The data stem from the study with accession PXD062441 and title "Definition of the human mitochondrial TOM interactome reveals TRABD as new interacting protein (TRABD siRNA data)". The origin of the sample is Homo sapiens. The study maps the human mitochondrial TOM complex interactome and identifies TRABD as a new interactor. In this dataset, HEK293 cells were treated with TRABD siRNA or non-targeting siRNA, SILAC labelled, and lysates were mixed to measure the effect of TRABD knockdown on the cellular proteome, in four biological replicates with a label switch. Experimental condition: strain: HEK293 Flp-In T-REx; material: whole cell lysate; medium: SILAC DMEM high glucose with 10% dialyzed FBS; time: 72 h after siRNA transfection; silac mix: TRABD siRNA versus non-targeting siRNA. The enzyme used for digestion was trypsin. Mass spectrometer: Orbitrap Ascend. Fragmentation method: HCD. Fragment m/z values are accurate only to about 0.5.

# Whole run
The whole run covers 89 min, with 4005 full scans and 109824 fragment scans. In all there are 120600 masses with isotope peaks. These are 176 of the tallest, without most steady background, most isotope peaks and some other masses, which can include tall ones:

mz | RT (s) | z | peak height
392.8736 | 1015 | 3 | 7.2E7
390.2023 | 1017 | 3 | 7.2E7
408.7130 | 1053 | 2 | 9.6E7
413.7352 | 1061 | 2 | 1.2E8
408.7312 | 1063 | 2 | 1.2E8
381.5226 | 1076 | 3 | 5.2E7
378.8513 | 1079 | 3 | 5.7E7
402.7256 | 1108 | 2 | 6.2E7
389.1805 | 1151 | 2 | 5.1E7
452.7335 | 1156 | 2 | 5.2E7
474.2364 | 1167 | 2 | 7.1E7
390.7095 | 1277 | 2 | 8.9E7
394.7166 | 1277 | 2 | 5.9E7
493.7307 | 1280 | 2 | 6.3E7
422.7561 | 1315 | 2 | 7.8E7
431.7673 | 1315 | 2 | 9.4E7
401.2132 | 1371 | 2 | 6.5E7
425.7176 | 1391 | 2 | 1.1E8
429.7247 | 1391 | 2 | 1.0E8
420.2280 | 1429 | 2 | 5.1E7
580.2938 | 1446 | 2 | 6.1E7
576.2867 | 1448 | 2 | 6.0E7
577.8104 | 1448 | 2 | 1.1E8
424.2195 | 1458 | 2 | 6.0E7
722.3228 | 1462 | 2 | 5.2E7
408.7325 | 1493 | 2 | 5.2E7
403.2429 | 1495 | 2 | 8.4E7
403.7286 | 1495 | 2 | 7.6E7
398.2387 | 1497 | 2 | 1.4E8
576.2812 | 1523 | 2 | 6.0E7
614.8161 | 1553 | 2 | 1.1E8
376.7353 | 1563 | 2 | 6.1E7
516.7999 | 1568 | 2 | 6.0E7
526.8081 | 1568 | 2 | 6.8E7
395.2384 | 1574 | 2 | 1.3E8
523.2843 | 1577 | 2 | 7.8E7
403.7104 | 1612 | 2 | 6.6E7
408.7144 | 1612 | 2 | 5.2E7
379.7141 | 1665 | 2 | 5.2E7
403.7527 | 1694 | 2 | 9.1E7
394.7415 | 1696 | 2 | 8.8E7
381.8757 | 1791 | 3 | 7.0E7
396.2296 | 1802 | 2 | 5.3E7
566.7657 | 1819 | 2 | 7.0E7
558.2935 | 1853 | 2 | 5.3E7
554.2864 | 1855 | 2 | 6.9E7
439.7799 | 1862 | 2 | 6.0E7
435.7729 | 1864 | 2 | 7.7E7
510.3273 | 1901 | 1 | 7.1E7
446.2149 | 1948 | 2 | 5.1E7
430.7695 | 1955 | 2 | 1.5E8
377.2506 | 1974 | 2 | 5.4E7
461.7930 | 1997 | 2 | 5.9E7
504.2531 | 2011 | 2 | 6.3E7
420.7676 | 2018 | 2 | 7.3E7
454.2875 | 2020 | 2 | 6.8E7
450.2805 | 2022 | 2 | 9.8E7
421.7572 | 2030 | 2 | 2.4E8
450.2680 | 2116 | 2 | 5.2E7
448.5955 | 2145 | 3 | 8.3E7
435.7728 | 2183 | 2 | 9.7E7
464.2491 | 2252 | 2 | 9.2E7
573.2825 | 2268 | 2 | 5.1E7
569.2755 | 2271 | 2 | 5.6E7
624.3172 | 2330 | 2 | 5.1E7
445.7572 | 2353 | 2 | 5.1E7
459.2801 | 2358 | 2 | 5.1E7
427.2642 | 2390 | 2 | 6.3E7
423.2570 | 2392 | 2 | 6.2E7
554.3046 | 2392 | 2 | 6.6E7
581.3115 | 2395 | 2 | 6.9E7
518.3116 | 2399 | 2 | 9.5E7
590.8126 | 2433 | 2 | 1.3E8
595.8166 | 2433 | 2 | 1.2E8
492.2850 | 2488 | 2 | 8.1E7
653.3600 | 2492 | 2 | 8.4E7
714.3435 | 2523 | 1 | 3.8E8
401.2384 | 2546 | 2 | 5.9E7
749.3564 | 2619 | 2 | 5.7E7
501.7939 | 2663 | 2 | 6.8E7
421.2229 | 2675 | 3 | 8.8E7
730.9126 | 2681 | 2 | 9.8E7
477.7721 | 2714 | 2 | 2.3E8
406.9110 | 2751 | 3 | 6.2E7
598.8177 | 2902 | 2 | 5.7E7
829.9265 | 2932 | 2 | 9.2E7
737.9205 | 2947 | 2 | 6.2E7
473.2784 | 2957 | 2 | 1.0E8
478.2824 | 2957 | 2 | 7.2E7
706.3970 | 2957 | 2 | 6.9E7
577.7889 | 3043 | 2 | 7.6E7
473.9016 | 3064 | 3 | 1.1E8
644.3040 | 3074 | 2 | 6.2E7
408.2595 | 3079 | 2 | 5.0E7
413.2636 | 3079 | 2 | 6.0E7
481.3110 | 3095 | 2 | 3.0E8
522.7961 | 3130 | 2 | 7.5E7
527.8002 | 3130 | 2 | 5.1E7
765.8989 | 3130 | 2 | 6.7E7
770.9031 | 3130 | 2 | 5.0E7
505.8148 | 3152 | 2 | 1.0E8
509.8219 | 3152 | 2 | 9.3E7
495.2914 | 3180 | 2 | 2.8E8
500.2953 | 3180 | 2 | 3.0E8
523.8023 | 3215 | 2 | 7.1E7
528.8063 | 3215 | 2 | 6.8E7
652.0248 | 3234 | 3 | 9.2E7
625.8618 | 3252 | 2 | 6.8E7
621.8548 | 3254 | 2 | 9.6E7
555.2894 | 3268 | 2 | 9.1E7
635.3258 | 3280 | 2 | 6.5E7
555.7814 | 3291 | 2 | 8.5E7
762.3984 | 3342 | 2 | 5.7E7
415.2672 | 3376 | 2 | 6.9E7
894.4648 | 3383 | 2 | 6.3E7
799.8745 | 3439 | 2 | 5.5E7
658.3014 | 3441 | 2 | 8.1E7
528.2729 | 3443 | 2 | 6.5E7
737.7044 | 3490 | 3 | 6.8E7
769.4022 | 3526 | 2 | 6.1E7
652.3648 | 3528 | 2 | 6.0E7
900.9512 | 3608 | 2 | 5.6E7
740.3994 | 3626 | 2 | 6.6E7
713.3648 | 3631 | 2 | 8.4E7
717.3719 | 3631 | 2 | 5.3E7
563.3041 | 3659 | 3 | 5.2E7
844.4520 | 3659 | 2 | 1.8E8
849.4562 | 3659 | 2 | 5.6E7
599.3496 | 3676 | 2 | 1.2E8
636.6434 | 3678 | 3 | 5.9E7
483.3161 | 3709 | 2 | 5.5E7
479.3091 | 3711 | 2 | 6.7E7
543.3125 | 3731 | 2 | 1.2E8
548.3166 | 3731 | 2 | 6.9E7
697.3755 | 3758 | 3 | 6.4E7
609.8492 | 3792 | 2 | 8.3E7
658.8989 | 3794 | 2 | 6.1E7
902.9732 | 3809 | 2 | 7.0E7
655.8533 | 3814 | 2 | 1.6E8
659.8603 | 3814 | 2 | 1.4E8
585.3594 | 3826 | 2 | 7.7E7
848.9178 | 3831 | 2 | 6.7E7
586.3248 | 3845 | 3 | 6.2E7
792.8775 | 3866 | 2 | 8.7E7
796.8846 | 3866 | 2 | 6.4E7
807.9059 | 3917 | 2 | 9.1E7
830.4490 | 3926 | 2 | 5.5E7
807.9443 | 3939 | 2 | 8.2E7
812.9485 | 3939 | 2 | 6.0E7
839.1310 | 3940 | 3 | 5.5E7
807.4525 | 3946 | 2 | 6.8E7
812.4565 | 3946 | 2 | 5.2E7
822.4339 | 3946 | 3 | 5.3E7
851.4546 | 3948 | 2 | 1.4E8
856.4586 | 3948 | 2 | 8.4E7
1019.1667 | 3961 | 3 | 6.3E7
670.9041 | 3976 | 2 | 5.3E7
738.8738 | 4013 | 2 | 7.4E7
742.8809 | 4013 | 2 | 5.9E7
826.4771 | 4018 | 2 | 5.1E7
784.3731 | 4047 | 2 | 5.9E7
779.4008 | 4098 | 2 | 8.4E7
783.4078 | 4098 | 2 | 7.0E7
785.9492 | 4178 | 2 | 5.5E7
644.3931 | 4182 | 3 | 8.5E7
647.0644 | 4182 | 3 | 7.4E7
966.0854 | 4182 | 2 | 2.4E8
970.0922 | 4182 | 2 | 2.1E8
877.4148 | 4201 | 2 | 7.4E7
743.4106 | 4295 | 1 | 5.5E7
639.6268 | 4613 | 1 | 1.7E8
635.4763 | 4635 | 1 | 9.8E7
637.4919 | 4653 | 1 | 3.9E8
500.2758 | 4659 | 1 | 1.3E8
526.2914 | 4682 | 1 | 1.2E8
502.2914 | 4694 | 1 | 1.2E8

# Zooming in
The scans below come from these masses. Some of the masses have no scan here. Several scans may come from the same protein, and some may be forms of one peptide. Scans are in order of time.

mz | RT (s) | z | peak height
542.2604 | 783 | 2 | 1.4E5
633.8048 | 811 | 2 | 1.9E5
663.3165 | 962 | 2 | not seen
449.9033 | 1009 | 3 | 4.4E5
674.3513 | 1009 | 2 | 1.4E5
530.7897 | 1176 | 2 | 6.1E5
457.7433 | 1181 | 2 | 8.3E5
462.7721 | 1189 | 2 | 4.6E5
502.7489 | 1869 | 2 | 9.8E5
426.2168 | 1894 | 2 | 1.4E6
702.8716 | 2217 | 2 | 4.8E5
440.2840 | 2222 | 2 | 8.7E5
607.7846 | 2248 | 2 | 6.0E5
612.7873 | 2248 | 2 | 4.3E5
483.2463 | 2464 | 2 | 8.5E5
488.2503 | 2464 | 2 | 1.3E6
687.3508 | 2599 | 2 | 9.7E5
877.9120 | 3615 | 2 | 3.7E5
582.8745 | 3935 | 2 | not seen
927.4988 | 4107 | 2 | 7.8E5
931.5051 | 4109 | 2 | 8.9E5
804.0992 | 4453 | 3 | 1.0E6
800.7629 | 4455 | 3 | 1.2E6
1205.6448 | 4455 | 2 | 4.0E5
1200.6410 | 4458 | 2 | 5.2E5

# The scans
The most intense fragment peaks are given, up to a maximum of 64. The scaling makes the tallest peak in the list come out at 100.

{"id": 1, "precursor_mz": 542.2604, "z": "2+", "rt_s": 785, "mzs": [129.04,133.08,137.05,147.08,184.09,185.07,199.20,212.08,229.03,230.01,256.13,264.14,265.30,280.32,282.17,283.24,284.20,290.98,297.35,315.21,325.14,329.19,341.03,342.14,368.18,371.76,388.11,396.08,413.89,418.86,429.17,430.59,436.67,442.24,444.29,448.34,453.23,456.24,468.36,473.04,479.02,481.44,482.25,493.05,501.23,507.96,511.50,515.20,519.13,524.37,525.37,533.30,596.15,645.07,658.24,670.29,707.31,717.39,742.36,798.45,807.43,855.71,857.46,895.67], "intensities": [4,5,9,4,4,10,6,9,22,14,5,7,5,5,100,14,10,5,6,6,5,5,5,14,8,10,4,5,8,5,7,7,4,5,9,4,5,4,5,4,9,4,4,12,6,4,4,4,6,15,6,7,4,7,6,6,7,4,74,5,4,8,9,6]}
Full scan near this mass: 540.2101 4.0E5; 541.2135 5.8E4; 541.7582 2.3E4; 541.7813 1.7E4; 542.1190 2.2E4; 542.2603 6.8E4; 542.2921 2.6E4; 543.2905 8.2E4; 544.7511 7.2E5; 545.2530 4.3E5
Peak annotations: y7 742.36; b2 229.03; b3 342.14; y7²⁺ 371.76; b2-NH3 212.08; y1-H2O 137.05; y4 444.29; y3 329.19; b3-NH3 325.14
Top candidate: NNLPSNDSSK[+8.0142] (firm)
Source protein: Nucleolar transcription factor 1 (UBTF, P17480)

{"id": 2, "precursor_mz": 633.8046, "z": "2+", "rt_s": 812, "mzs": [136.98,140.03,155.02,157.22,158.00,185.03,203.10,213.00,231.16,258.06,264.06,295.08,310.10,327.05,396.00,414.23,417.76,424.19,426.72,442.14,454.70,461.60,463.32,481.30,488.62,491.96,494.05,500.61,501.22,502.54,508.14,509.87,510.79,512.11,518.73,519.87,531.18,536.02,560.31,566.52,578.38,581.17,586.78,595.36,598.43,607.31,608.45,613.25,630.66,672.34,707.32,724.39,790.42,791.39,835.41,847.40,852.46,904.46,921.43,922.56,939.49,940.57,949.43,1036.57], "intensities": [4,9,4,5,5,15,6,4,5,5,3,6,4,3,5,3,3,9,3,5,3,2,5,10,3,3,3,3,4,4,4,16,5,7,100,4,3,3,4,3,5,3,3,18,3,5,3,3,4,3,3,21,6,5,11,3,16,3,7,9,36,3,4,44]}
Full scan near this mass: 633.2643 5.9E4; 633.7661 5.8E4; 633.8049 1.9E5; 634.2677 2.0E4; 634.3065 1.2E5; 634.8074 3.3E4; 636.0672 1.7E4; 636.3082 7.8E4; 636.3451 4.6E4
Peak annotations: y10²⁺ 518.73; y10 1036.57; y9 939.49; y7 724.39; y6 595.36; y10-H2O²⁺ 509.87; y8 852.46; y8-NH3 835.41; y5 481.30; y9-NH3 or b9-H2O 922.56; y4 424.19; y9-H2O 921.43; a2 203.10; b2 231.16; y6-NH3 578.38; y5-H2O 463.32; y8²⁺ 426.72; b6 672.34; y7-NH3 707.32
Top candidate: ETPSQENGPTAK[+8.0142] (firm)
Source protein: Protein phosphatase 1G (PPM1G, O15355)

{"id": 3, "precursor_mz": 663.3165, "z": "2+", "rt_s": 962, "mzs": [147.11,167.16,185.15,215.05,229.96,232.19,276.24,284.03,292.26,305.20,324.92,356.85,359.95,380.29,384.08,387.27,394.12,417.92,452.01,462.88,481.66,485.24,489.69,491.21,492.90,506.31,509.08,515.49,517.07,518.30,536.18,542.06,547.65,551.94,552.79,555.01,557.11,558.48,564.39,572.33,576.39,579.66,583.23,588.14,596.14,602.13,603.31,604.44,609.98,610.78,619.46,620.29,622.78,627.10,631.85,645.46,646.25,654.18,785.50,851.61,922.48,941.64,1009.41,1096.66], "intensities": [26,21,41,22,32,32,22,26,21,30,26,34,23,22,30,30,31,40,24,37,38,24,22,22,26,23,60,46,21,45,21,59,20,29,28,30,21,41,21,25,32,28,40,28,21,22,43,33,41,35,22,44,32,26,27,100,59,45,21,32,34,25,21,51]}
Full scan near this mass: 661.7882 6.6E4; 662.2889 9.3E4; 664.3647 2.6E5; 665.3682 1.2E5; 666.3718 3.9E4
Peak annotations: y12 1096.66; precursor-H2O²⁺ 654.18; y10 922.48; y2 232.19; y5 or b5 491.21; y11 1009.41
Top candidate: [+57.0215]-ATSSSSGSLSATGR (speculative)
Source protein: Lamin-B2 (LMNB2, Q03252), if the peptide is right

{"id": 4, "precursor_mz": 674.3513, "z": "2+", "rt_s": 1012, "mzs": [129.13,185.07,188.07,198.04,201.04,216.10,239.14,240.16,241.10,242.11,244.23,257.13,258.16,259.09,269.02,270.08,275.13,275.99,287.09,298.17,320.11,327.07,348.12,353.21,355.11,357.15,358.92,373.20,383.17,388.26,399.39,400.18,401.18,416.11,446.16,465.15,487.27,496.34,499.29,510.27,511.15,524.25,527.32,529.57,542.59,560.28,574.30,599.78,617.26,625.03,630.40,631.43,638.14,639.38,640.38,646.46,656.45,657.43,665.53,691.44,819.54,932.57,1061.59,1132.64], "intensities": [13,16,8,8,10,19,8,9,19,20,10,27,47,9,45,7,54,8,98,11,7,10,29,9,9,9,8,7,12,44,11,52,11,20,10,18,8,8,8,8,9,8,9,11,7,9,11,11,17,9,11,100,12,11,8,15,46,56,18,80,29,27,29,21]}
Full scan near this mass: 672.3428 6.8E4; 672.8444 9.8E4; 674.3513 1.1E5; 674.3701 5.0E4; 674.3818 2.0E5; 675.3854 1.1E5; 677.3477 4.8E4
Peak annotations: b3 287.09; y6 691.44; b6 657.43; b3-H2O 269.02; a4 388.26; y9 1061.59; y7 819.54; y8 932.57; y10 1132.64; b4 416.11; b2 216.10; y4 465.15; precursor-H2O²⁺ 665.53; y11²⁺ 617.26; y1 185.07; b5-H2O 511.15; a2 188.07; b2-H2O 198.04
Top candidate: NTAELQPESGK[+8.0142]R[+10.0083] (firm)
Source protein: Protein phosphatase 1G (PPM1G, O15355)

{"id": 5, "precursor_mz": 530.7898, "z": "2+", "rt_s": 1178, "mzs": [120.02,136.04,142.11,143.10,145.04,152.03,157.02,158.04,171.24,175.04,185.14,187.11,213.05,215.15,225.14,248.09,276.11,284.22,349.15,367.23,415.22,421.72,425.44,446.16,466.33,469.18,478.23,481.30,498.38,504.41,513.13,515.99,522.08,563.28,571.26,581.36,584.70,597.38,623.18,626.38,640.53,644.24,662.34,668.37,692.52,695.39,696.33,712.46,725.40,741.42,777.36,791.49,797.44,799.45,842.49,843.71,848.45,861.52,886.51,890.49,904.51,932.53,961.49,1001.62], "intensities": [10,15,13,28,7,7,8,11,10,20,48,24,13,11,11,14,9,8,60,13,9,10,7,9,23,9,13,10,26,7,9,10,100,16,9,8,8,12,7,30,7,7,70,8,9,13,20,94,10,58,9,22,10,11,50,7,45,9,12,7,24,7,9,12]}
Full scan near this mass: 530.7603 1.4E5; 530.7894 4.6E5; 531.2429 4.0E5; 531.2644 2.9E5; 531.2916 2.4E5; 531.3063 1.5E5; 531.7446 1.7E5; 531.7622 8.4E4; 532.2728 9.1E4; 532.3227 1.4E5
Peak annotations: precursor-H2O²⁺ 522.08; b6 712.46; y3 349.15; b4 498.38; y8 904.51; y7 791.49; y1 175.04; y5 563.28; b6-NH3 695.39; b8 886.51; b5 597.38; b7 799.45; b4-NH3 481.30
Top candidate: RLVEVDSSR (firm)
Source protein: Lamin-B2 (LMNB2, Q03252)

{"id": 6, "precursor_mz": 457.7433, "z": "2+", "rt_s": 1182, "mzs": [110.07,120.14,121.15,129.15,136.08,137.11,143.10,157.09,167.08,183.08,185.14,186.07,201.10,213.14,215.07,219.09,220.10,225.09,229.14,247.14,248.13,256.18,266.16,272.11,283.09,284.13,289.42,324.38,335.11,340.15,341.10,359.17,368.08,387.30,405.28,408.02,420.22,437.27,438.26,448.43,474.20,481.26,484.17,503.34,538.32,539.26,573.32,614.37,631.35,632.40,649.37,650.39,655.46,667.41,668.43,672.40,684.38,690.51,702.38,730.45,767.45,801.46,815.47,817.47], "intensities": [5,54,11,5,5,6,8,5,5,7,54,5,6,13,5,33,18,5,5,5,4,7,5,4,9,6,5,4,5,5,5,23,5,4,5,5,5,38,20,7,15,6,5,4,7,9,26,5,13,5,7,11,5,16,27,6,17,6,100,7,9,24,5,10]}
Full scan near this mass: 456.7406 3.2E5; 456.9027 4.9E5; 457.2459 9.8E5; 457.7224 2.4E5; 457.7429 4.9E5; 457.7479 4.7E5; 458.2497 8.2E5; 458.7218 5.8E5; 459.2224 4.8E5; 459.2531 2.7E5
Peak annotations: y6 702.38; y1 or a2 185.14; y5 573.32; y7 801.46; y3 359.17; y6-H2O 684.38; y4 474.20; b2 213.14; b7 730.45; b5-H2O 538.32; y2 272.11
Top candidate: LVEVDSSR[+10.0083] (firm)
Source protein: Lamin-B2 (LMNB2, Q03252)

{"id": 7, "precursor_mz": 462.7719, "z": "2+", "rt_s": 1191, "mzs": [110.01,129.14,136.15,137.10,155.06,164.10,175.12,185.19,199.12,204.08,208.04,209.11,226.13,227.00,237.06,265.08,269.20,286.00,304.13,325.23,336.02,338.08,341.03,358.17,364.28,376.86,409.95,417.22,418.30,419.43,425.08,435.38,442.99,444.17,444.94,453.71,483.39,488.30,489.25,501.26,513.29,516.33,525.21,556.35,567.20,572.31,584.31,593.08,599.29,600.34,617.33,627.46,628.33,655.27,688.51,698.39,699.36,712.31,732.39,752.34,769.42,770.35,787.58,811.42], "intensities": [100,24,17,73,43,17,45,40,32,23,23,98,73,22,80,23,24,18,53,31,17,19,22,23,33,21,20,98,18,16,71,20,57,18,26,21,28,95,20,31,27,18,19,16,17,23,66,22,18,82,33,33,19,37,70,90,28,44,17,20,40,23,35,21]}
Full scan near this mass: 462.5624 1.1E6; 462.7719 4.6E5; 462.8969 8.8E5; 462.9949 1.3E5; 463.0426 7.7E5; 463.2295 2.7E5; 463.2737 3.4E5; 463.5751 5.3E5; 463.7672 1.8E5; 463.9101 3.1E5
Peak annotations: a2 209.11; b5 600.34; b2 237.06; y1-H2O 137.10; y2 226.13; y6 688.51; y1 155.06; y7 787.58; b4 501.26; y3 325.23; precursor-H2O²⁺ 453.71; b7-H2O 752.34; b3 338.08; imm. Y 136.15
Top candidate: HVTYVVAK[+8.0142] (firm)
Source protein: pre-rRNA 2'-O-ribose RNA methyltransferase FTSJ3 (FTSJ3, Q8IY81)

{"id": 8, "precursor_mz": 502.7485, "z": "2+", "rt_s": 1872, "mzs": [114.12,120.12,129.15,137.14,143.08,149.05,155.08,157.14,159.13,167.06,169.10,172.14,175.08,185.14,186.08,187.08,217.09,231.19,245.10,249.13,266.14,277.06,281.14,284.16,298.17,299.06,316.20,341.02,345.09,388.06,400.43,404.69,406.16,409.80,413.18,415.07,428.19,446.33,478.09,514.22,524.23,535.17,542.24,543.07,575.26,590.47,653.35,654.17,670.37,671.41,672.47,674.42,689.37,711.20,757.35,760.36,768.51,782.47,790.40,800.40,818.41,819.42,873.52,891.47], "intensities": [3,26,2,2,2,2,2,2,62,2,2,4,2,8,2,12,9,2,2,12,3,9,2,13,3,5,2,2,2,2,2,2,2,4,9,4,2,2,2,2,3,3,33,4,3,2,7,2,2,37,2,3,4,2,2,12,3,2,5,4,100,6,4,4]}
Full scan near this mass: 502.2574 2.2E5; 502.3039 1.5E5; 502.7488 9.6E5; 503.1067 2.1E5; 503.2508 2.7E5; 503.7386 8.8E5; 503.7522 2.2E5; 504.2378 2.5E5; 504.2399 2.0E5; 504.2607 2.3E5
Peak annotations: y6 818.41; a2 159.13; y5 671.41; y4 542.24; imm. F 120.12; y2 284.16; b2 187.08; y3 413.18; y1 185.14; y5-H2O 653.35; y6 13C 819.42; y6²⁺ 409.80; y4 13C 543.07; y6-H2O 800.40; y4-H2O 524.23; y2-H2O 266.14; y5-H2O 13C 654.17; y1-H2O 167.06; b3-H2O 316.20; y5 13C 672.47; b2-H2O 169.10
Top candidate: SVFEEEVR[+10.0083] (firm)
Source protein: Lamin-B2 (LMNB2, Q03252)

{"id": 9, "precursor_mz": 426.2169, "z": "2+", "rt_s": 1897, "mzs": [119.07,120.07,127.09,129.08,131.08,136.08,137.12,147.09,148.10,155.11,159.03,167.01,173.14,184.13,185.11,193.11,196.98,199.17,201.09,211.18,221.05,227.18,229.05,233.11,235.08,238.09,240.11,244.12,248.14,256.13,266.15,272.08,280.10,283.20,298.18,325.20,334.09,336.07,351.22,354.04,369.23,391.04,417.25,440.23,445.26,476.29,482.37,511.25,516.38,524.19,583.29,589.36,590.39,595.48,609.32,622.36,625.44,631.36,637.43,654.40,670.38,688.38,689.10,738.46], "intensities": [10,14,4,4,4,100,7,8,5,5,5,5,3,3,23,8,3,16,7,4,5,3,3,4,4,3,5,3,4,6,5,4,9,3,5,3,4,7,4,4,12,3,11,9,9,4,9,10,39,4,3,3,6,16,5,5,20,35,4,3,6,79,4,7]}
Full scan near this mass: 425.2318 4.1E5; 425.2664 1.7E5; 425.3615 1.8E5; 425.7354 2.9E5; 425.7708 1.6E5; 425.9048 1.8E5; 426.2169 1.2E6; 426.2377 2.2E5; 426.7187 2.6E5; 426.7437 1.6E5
Peak annotations: y6 688.38; y4 516.38; y5 631.36; y1 185.11; imm. F 120.07; precursor-H2O²⁺ 417.25; y3 445.26; a2 193.11; b3 336.07; y6-H2O 670.38; b2 221.05; y2 298.18
Top candidate: YGDAFIR[+10.0083] (firm)
Source protein: U6 snRNA-associated Sm-like protein LSm6 (LSM6, P62312)

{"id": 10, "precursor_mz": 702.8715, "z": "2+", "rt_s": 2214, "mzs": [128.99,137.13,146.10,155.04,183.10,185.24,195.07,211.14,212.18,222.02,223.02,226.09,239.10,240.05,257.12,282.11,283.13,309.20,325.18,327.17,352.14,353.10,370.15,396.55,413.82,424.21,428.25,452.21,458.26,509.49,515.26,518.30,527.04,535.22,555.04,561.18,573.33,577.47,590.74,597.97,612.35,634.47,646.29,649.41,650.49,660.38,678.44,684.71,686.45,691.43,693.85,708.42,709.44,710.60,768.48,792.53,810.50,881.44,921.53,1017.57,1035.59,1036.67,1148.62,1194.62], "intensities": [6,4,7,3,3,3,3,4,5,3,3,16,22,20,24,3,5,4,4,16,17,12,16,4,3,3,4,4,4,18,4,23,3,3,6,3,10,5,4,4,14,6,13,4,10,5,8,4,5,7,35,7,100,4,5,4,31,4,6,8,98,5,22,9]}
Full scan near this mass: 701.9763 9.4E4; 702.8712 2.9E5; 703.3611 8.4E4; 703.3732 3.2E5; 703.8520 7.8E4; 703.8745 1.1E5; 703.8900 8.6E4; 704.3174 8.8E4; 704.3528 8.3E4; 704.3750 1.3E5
Peak annotations: y6 709.44; y9 1035.59; precursor-H2O²⁺ 693.85; y7 810.50; b2 257.12; y9²⁺ 518.30; b2-H2O 239.10; y10 1148.62; y9-H2O²⁺ 509.49; b3-H2O 352.14; b3 370.15; y5 612.35; y9-H2O 1017.57; b6-H2O 678.44; y6-H2O 691.43; y8-NH3 921.53; b5-H2O 577.47; y9 13C 1036.67; y6 13C 710.60; y7-H2O 792.53; y3 428.25; y1-H2O 137.13; y4 515.26; y1 155.04
Top candidate: QQLPQTPPSC[+57.0215]LK[+8.0142] (firm)
Source protein: pre-rRNA 2'-O-ribose RNA methyltransferase FTSJ3 (FTSJ3, Q8IY81)

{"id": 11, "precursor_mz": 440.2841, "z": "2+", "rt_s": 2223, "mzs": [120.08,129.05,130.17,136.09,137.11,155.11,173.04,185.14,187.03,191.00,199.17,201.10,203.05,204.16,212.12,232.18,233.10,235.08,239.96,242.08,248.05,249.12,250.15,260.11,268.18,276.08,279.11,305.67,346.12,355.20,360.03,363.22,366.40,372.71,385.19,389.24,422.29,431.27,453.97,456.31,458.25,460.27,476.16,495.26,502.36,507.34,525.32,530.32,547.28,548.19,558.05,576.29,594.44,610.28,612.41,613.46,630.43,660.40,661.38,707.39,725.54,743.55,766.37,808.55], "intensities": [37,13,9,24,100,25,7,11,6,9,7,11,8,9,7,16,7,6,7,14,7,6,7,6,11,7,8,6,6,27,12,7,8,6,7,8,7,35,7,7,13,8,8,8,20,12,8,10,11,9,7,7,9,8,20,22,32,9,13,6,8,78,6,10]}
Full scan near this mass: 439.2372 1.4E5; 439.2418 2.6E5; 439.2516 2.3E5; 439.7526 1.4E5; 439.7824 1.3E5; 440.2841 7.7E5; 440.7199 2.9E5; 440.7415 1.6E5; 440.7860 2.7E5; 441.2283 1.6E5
Peak annotations: y1-H2O 137.11; y6 743.55; imm. F 120.08; precursor-H2O²⁺ 431.27; y5 630.43; y3 355.20; y1 155.11; y5-NH3 613.46; b5 612.41; y4 502.36; b2-H2O 232.18; b4-H2O 507.34; y2 268.18; b5-H2O 594.44; b6 725.54; b4 525.32; b6-H2O 707.39
Top candidate: K[+8.0142]LQFSLK[+8.0142] (firm)
Source protein: Transcription factor BTF3 (BTF3, P20290)

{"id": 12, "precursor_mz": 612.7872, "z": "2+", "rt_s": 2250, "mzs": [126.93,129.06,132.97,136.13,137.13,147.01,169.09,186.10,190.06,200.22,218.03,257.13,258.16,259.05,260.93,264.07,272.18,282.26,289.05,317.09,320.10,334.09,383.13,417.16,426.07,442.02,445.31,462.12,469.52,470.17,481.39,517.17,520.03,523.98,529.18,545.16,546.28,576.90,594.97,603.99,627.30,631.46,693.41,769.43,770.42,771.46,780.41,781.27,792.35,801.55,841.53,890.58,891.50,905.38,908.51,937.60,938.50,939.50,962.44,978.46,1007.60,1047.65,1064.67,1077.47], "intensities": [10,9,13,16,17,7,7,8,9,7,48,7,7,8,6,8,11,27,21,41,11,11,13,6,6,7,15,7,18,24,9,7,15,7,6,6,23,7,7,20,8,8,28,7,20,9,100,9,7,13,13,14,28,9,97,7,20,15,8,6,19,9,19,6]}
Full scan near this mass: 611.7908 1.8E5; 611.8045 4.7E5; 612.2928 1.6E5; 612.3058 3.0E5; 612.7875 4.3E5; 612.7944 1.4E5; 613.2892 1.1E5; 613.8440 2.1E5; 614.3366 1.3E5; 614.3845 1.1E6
Peak annotations: y6 780.41; y7 908.51; b2 218.03; b3 317.09; y5 693.41; y7-NH3 891.50; y2 282.26; y4 546.28; a3 289.05; precursor-H2O²⁺ 603.99; y9 1064.67; y8 1007.60; imm. Y 136.13; b4 445.31; y7-H2O 890.58; y3 383.13; a1 132.97; y9-NH3 1047.65; y6 13C 781.27; a2 190.06; y2-H2O 264.07; b2-H2O 200.22; a4 417.16; y4-NH3 529.18
Top candidate: C[+57.0215]GVQSFYTPR[+10.0083] (firm)
Source protein: Centromere protein V (CENPV, Q7Z7K6)

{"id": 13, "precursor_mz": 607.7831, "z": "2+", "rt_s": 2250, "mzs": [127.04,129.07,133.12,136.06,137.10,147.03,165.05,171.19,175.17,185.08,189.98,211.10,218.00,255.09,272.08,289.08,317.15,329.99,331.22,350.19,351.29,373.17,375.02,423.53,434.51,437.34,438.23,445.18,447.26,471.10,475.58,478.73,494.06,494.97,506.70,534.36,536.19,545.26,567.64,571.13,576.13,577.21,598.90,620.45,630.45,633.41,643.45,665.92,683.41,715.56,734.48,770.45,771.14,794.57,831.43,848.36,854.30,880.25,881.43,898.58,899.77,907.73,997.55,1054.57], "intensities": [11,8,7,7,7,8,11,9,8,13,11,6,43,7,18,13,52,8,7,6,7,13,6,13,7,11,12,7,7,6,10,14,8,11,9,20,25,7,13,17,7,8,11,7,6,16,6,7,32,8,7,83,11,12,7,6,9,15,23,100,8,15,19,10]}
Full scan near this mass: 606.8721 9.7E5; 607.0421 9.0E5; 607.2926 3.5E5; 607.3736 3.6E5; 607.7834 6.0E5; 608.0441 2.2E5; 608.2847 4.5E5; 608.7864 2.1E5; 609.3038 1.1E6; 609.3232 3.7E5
Relative to scan 12, this peptide measures about 10.01 Da lighter. Recurring here: that scan's b2, b3 and b4. Shifted by that mass: scan 12's y2 to 272.08, y3 to 373.17, y4 to 536.19, y5 to 683.41, y6 to 770.45.
Peak annotations: y7 898.58; y6 770.45; b3 317.15; b2 218.00; y5 683.41; y4 536.19; y7-NH3 881.43; y8 997.55; y2 272.08; y3 373.17; a3 289.08; precursor-H2O²⁺ 598.90; a2 189.98; y9 1054.57; y1 175.17; y7 13C 899.77; y2-NH3 255.09; a1 133.12; imm. Y 136.06; b4 445.18
Top candidate: C[+57.0215]GVQSFYTPR (firm)
Source protein: Centromere protein V (CENPV, Q7Z7K6)

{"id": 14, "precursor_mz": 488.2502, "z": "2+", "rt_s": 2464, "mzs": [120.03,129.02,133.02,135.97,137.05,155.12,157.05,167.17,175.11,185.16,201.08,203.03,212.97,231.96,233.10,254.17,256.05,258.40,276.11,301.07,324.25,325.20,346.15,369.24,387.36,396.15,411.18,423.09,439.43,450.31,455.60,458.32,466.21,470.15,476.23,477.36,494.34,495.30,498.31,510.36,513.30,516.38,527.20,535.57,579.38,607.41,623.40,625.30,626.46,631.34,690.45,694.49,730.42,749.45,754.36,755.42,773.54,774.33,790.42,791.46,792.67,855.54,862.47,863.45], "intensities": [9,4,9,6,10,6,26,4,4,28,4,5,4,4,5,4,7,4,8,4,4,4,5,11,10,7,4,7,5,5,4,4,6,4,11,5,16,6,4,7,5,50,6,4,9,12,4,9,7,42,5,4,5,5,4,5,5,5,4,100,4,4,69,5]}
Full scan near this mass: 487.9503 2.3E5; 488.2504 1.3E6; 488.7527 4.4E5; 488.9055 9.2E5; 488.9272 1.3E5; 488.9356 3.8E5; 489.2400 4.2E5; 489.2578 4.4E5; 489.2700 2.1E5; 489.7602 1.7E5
Peak annotations: y6 791.46; y7 862.47; y4 516.38; y5 631.34; y1 or b2 185.16; a2 157.05; b5 607.41; y3 369.24; y6-H2O²⁺ 387.36; imm. F 120.03; a5 579.38; y7 13C 863.45; y4-H2O 498.31
Top candidate: LAC[+57.0215]DFLAR[+10.0083] (firm)
Source protein: pre-rRNA 2'-O-ribose RNA methyltransferase FTSJ3 (FTSJ3, Q8IY81)

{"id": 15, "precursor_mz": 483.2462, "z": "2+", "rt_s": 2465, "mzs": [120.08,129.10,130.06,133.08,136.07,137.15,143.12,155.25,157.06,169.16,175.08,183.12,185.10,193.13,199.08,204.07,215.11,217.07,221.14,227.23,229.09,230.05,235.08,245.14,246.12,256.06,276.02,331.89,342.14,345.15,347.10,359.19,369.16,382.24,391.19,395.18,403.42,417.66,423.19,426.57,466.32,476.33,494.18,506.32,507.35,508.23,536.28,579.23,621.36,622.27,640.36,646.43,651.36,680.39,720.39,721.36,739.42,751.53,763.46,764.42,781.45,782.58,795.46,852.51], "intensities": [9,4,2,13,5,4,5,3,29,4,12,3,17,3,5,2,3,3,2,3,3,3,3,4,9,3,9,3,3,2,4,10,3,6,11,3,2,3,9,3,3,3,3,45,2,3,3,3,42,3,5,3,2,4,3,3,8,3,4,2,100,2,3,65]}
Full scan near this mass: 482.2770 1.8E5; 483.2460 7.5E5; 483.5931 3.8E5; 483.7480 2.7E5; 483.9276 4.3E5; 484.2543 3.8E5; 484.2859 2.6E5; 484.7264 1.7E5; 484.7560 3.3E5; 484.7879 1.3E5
Compared with scan 14, this peptide measures about 10.01 Da lighter. Shifted by that mass: scan 14's y3 to 359.19, y4 to 506.32, y5 to 621.36, y6 to 781.45, y7 to 852.51.
Peak annotations: y6 781.45; y7 852.51; y4 506.32; y5 621.36; y1-H2O or a2 157.06; b2 185.10; y1 175.08; y6²⁺ 391.19; y3 359.19; y2 246.12; imm. F 120.08; b6 720.39; y5 13C 622.27; y2-NH3 229.09; a5 579.23; y4 13C 507.35; y6 13C 782.58; b3 345.15
Top candidate: LAC[+57.0215]DFLAR (firm)
Source protein: pre-rRNA 2'-O-ribose RNA methyltransferase FTSJ3 (FTSJ3, Q8IY81)

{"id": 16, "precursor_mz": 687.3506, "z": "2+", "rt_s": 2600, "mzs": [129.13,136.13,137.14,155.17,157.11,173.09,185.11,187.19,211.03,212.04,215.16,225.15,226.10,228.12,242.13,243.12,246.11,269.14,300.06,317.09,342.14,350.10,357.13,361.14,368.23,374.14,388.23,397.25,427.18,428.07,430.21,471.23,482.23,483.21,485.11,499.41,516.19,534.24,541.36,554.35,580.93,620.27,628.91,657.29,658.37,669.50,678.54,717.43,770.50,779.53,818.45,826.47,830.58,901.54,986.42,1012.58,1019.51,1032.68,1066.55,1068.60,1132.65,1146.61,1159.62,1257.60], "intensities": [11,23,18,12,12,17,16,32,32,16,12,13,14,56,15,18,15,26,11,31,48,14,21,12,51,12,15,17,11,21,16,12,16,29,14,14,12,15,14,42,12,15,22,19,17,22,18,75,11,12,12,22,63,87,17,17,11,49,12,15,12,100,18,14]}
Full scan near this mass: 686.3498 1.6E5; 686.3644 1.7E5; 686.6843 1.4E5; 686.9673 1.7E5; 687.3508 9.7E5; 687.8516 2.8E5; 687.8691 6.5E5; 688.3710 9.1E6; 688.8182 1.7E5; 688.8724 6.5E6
Peak annotations: y11 1146.61; y9 901.54; y7 717.43; y8 830.58; b2 228.12; y4 368.23; y10 1032.68; b3 342.14; y6 554.35; b2-NH3 211.03; y5 483.21; y3 269.14; imm. Y 136.13; b6 657.29; precursor-H2O²⁺ 678.54; y12-NH3 1257.60; y1 155.17; a5 516.19
Top candidate: VQNMALYADVGGK[+8.0142] (firm)
Source protein: Translocon-associated protein subunit delta (SSR4, P51571)

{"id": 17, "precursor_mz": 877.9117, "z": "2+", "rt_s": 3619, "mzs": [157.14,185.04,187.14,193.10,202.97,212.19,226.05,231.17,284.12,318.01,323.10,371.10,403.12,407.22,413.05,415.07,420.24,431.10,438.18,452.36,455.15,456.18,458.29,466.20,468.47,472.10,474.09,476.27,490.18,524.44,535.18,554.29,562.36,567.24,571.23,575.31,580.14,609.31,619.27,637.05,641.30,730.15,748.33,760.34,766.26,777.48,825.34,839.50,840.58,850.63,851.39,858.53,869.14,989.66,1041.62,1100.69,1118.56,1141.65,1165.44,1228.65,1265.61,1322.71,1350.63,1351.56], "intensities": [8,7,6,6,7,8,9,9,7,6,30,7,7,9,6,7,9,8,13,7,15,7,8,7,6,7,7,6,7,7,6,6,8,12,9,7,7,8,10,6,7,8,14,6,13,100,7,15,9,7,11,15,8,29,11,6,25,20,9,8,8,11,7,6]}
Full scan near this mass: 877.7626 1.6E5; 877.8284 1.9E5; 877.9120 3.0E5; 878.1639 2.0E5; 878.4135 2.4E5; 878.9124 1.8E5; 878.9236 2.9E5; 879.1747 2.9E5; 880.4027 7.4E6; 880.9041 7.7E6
Peak annotations: y7 777.48; y3 323.10; y9 989.66; y10 1118.56; y8-H2O 858.53; b7-H2O 748.33; y4 438.18; b7 766.26; y5 567.24; y12 1322.71; b6-H2O 619.27; y2 226.05; y4-H2O 420.24; y11 1265.61; a6 609.31; b5 490.18; b2 202.97; b4-H2O 415.07; b2-H2O 185.04; b5-H2O 472.10; y10-H2O 1100.69; b6 637.05; b3 318.01; y7-NH3 760.34
Top candidate: SDDDGFEIVPIEDPAK[+8.0142] (firm)
Source protein: pre-rRNA 2'-O-ribose RNA methyltransferase FTSJ3 (FTSJ3, Q8IY81)

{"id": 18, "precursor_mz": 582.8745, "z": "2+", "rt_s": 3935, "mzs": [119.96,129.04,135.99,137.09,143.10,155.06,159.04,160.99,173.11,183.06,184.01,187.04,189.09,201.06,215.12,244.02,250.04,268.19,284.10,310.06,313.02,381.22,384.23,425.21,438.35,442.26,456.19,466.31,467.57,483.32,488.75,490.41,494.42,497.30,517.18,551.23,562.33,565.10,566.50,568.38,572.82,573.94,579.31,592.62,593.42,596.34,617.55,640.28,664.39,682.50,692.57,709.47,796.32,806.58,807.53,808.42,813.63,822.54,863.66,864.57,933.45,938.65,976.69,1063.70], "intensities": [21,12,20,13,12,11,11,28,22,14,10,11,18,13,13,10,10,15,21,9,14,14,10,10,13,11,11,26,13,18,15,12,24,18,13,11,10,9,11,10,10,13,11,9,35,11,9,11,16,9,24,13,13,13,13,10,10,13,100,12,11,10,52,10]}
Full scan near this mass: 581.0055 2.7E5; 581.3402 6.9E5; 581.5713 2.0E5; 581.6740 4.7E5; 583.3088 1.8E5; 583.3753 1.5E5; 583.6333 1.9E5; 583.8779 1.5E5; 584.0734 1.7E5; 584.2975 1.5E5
Peak annotations: y8 863.66; y9 976.69; y5 593.42; y6 692.57; y4 494.42; b3-H2O 284.10; b2 189.09; y2 268.19; y3 381.22; y7 806.58; precursor-H2O²⁺ 573.94; y8 13C 864.57; b5-NH3 456.19; y1 155.06; y10 1063.70
Top candidate: TSLGNVVLLLK[+8.0142] (firm)
Source protein: Pre-mRNA-splicing factor ATP-dependent RNA helicase DHX16 (DHX16, O60231)

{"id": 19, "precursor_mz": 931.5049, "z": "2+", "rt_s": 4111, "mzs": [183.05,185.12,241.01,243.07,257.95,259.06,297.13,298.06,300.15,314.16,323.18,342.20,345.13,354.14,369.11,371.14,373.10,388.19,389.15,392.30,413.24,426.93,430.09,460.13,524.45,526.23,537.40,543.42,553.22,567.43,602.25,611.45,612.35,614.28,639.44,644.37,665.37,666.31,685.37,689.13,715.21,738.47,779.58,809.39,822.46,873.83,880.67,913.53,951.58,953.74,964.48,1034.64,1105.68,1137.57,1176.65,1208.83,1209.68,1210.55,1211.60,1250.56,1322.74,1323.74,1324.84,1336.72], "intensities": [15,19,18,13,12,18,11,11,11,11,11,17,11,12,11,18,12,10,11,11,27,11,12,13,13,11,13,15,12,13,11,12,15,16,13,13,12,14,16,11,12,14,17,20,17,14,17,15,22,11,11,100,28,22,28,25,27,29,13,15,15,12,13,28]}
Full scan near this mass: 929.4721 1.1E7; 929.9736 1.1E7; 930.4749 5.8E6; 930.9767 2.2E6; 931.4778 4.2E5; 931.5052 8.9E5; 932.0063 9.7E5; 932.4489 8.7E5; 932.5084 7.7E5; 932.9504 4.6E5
Peak annotations: y10 1034.64; y13 1336.72; y12 1176.65; y11 1105.68; b4 413.24; b2 185.12; y8 880.67; y5 524.45; b5 526.23; b10-H2O 964.48; y3 297.13
Top candidate: ALLDLC[+57.0215]AAPGGWLQVAAK[+8.0142] (firm)
Source protein: pre-rRNA 2'-O-ribose RNA methyltransferase FTSJ3 (FTSJ3, Q8IY81)

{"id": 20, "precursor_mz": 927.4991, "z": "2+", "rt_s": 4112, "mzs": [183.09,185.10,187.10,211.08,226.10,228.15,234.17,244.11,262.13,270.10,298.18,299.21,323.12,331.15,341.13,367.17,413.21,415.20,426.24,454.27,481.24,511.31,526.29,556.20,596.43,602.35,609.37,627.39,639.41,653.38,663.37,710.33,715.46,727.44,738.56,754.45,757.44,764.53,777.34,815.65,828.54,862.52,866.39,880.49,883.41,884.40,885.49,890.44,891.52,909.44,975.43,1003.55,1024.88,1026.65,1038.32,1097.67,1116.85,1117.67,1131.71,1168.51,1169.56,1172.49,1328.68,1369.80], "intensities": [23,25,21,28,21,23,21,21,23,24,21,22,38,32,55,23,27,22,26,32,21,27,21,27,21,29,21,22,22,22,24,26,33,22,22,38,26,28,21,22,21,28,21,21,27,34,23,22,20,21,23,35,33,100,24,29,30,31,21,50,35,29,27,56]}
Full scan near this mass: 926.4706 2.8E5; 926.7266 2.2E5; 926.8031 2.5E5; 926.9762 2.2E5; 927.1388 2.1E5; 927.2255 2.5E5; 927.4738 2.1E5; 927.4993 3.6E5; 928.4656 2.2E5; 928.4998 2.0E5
Against scan 19, this peptide measures about 8.01 Da lighter. Recurring here: scan 19's b2, b4 and b5. Moved by the same mass: that scan's y10 to 1026.65, y11 to 1097.67, y12 to 1168.51, y13 to 1328.68.
Peak annotations: y10 1026.65; y12 1168.51; y12 13C 1169.56; y11 1097.67; b4 413.21; y13 1328.68; b7 757.44; b2 185.10; a3 270.10; y7 815.65; b3 298.18; b8 828.54; b5 526.29
Top candidate: ALLDLC[+57.0215]AAPGGWLQVAAK (firm)
Source protein: pre-rRNA 2'-O-ribose RNA methyltransferase FTSJ3 (FTSJ3, Q8IY81)

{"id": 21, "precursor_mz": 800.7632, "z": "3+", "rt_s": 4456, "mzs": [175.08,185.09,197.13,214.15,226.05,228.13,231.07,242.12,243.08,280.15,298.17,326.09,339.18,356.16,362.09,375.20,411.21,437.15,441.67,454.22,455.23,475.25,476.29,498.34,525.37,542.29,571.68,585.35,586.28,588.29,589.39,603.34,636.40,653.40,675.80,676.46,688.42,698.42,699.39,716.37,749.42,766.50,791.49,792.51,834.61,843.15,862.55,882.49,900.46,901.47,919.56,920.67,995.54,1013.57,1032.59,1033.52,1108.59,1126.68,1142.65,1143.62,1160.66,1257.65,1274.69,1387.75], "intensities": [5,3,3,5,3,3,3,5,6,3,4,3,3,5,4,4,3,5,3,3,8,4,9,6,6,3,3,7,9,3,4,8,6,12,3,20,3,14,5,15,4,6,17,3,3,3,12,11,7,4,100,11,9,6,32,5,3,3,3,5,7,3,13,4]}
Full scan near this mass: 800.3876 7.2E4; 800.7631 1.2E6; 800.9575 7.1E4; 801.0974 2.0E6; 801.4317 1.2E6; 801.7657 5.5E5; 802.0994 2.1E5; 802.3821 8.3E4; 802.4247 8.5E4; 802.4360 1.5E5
Peak annotations: y9 919.56; y10 1032.59; y6 676.46; y7 791.49; b6 716.37; b6-H2O 698.42; y12 1274.69; y8 862.55; b8-H2O 882.49; y9 13C 920.67; b5-NH3 586.28; b9-H2O 995.54; y4 476.29; b4-NH3 455.23; b5 603.34; y11 1160.66; b8 900.46; b5-H2O 585.35; b9 1013.57; a2 214.15; y10 13C 1033.52; y1 175.08; y11-NH3 1143.62; b2 242.12; y3 375.20; y13 1387.75; y5 589.39; y12-NH3 1257.65; a6 688.42; b4-H2O 454.22; y16²⁺ 843.15; b10-H2O 1108.59; y7 13C 792.51; b10 1126.68; y11-H2O 1142.65
Top candidate: QLTEMLPSILNQLGADSLTSLR (firm)
Source protein: Transcription factor BTF3 (BTF3, P20290)

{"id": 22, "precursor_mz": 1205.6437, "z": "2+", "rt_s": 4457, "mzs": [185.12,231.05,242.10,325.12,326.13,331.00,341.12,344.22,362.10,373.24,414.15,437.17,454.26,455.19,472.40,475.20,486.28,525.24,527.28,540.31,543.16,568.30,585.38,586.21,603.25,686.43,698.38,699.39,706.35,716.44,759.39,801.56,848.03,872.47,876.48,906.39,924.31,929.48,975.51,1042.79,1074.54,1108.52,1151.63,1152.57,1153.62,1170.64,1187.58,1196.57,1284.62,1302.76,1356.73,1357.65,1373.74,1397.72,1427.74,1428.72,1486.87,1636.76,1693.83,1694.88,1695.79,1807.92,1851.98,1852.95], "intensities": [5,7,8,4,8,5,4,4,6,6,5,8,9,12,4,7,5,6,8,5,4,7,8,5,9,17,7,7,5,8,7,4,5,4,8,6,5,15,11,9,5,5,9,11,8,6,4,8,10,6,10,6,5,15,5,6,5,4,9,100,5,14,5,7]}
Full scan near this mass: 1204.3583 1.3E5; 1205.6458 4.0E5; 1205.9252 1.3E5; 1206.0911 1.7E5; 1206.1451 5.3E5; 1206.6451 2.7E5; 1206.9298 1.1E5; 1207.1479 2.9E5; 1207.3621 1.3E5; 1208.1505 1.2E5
Compared with scan 21, this peptide measures about 10.01 Da heavier. Shared peaks include that scan's b2, b5 and b6. Shifted by that mass: that scan's y1 to 185.12, y4 to 486.28, y6 to 686.43, y7 to 801.56, y9 to 929.48.
Peak annotations: y16 1694.88; y6 686.43; y9 929.48; y13 1397.72; y17 1807.92; b4-NH3 455.19; y11-H2O 1152.57; y12 1284.62; b5 603.25; b4-H2O 454.26; b3-NH3 326.13; precursor-H2O²⁺ 1196.57; b6 716.44; b5-H2O 585.38; b2 242.10; b6-H2O 698.38; y11 1170.64; y16 13C 1695.79; y1 185.12; y16²⁺ 848.03; b10-H2O 1108.52; y4 486.28; y7 801.56; b3-H2O 325.12
Top candidate: QLTEMLPSILNQLGADSLTSLR[+10.0083] (firm)
Source protein: Transcription factor BTF3 (BTF3, P20290)

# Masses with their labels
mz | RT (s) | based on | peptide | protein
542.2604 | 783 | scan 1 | NNLPSNDSSK[+8.0142] | UBTF
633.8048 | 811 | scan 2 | ETPSQENGPTAK[+8.0142] | PPM1G
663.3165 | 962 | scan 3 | [+57.0215]-ATSSSSGSLSATGR (only a guess) | LMNB2, if the peptide is right
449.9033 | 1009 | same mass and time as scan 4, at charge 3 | NTAELQPESGK[+8.0142]R[+10.0083] | PPM1G
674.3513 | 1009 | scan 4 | NTAELQPESGK[+8.0142]R[+10.0083] | PPM1G
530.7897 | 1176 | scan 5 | RLVEVDSSR | LMNB2
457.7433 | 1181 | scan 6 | LVEVDSSR[+10.0083] | LMNB2
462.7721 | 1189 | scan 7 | HVTYVVAK[+8.0142] | FTSJ3
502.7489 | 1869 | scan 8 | SVFEEEVR[+10.0083] | LMNB2
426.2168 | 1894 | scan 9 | YGDAFIR[+10.0083] | LSM6
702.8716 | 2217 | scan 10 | QQLPQTPPSC[+57.0215]LK[+8.0142] | FTSJ3
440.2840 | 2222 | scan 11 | K[+8.0142]LQFSLK[+8.0142] | BTF3
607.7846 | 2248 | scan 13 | C[+57.0215]GVQSFYTPR | CENPV
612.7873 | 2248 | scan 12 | C[+57.0215]GVQSFYTPR[+10.0083] | CENPV
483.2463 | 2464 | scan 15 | LAC[+57.0215]DFLAR | FTSJ3
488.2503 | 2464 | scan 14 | LAC[+57.0215]DFLAR[+10.0083] | FTSJ3
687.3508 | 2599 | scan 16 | VQNMALYADVGGK[+8.0142] | SSR4
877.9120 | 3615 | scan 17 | SDDDGFEIVPIEDPAK[+8.0142] | FTSJ3
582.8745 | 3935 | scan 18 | TSLGNVVLLLK[+8.0142] | DHX16
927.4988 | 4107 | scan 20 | ALLDLC[+57.0215]AAPGGWLQVAAK | FTSJ3
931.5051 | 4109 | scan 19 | ALLDLC[+57.0215]AAPGGWLQVAAK[+8.0142] | FTSJ3
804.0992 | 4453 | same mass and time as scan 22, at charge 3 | QLTEMLPSILNQLGADSLTSLR[+10.0083] | BTF3
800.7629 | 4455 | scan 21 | QLTEMLPSILNQLGADSLTSLR | BTF3
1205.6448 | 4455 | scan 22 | QLTEMLPSILNQLGADSLTSLR[+10.0083] | BTF3
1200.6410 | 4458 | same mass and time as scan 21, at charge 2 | QLTEMLPSILNQLGADSLTSLR | BTF3

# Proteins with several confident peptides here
- Scans 2 and 4: 2 peptides of Protein phosphatase 1G (PPM1G, O15355). These scans cover residues 198-209 and 509-520 of its 546 residues.
- Scans 5, 6 and 8: 3 peptides of Lamin-B2 (LMNB2, Q03252). These scans cover residues 224-231 and 240-248 of its 620 residues. Scan 3 may belong here too.
- Scans 7, 10, 14, 15, 17, 19 and 20: 5 peptides of pre-rRNA 2'-O-ribose RNA methyltransferase FTSJ3 (FTSJ3, Q8IY81). These scans cover residues 47-64, 143-150, 568-579, 644-659 and 797-804 of its 847 residues.
- Scans 11, 21 and 22: 2 peptides of Transcription factor BTF3 (BTF3, P20290). These scans cover residues 87-93 and 142-163 of its 206 residues.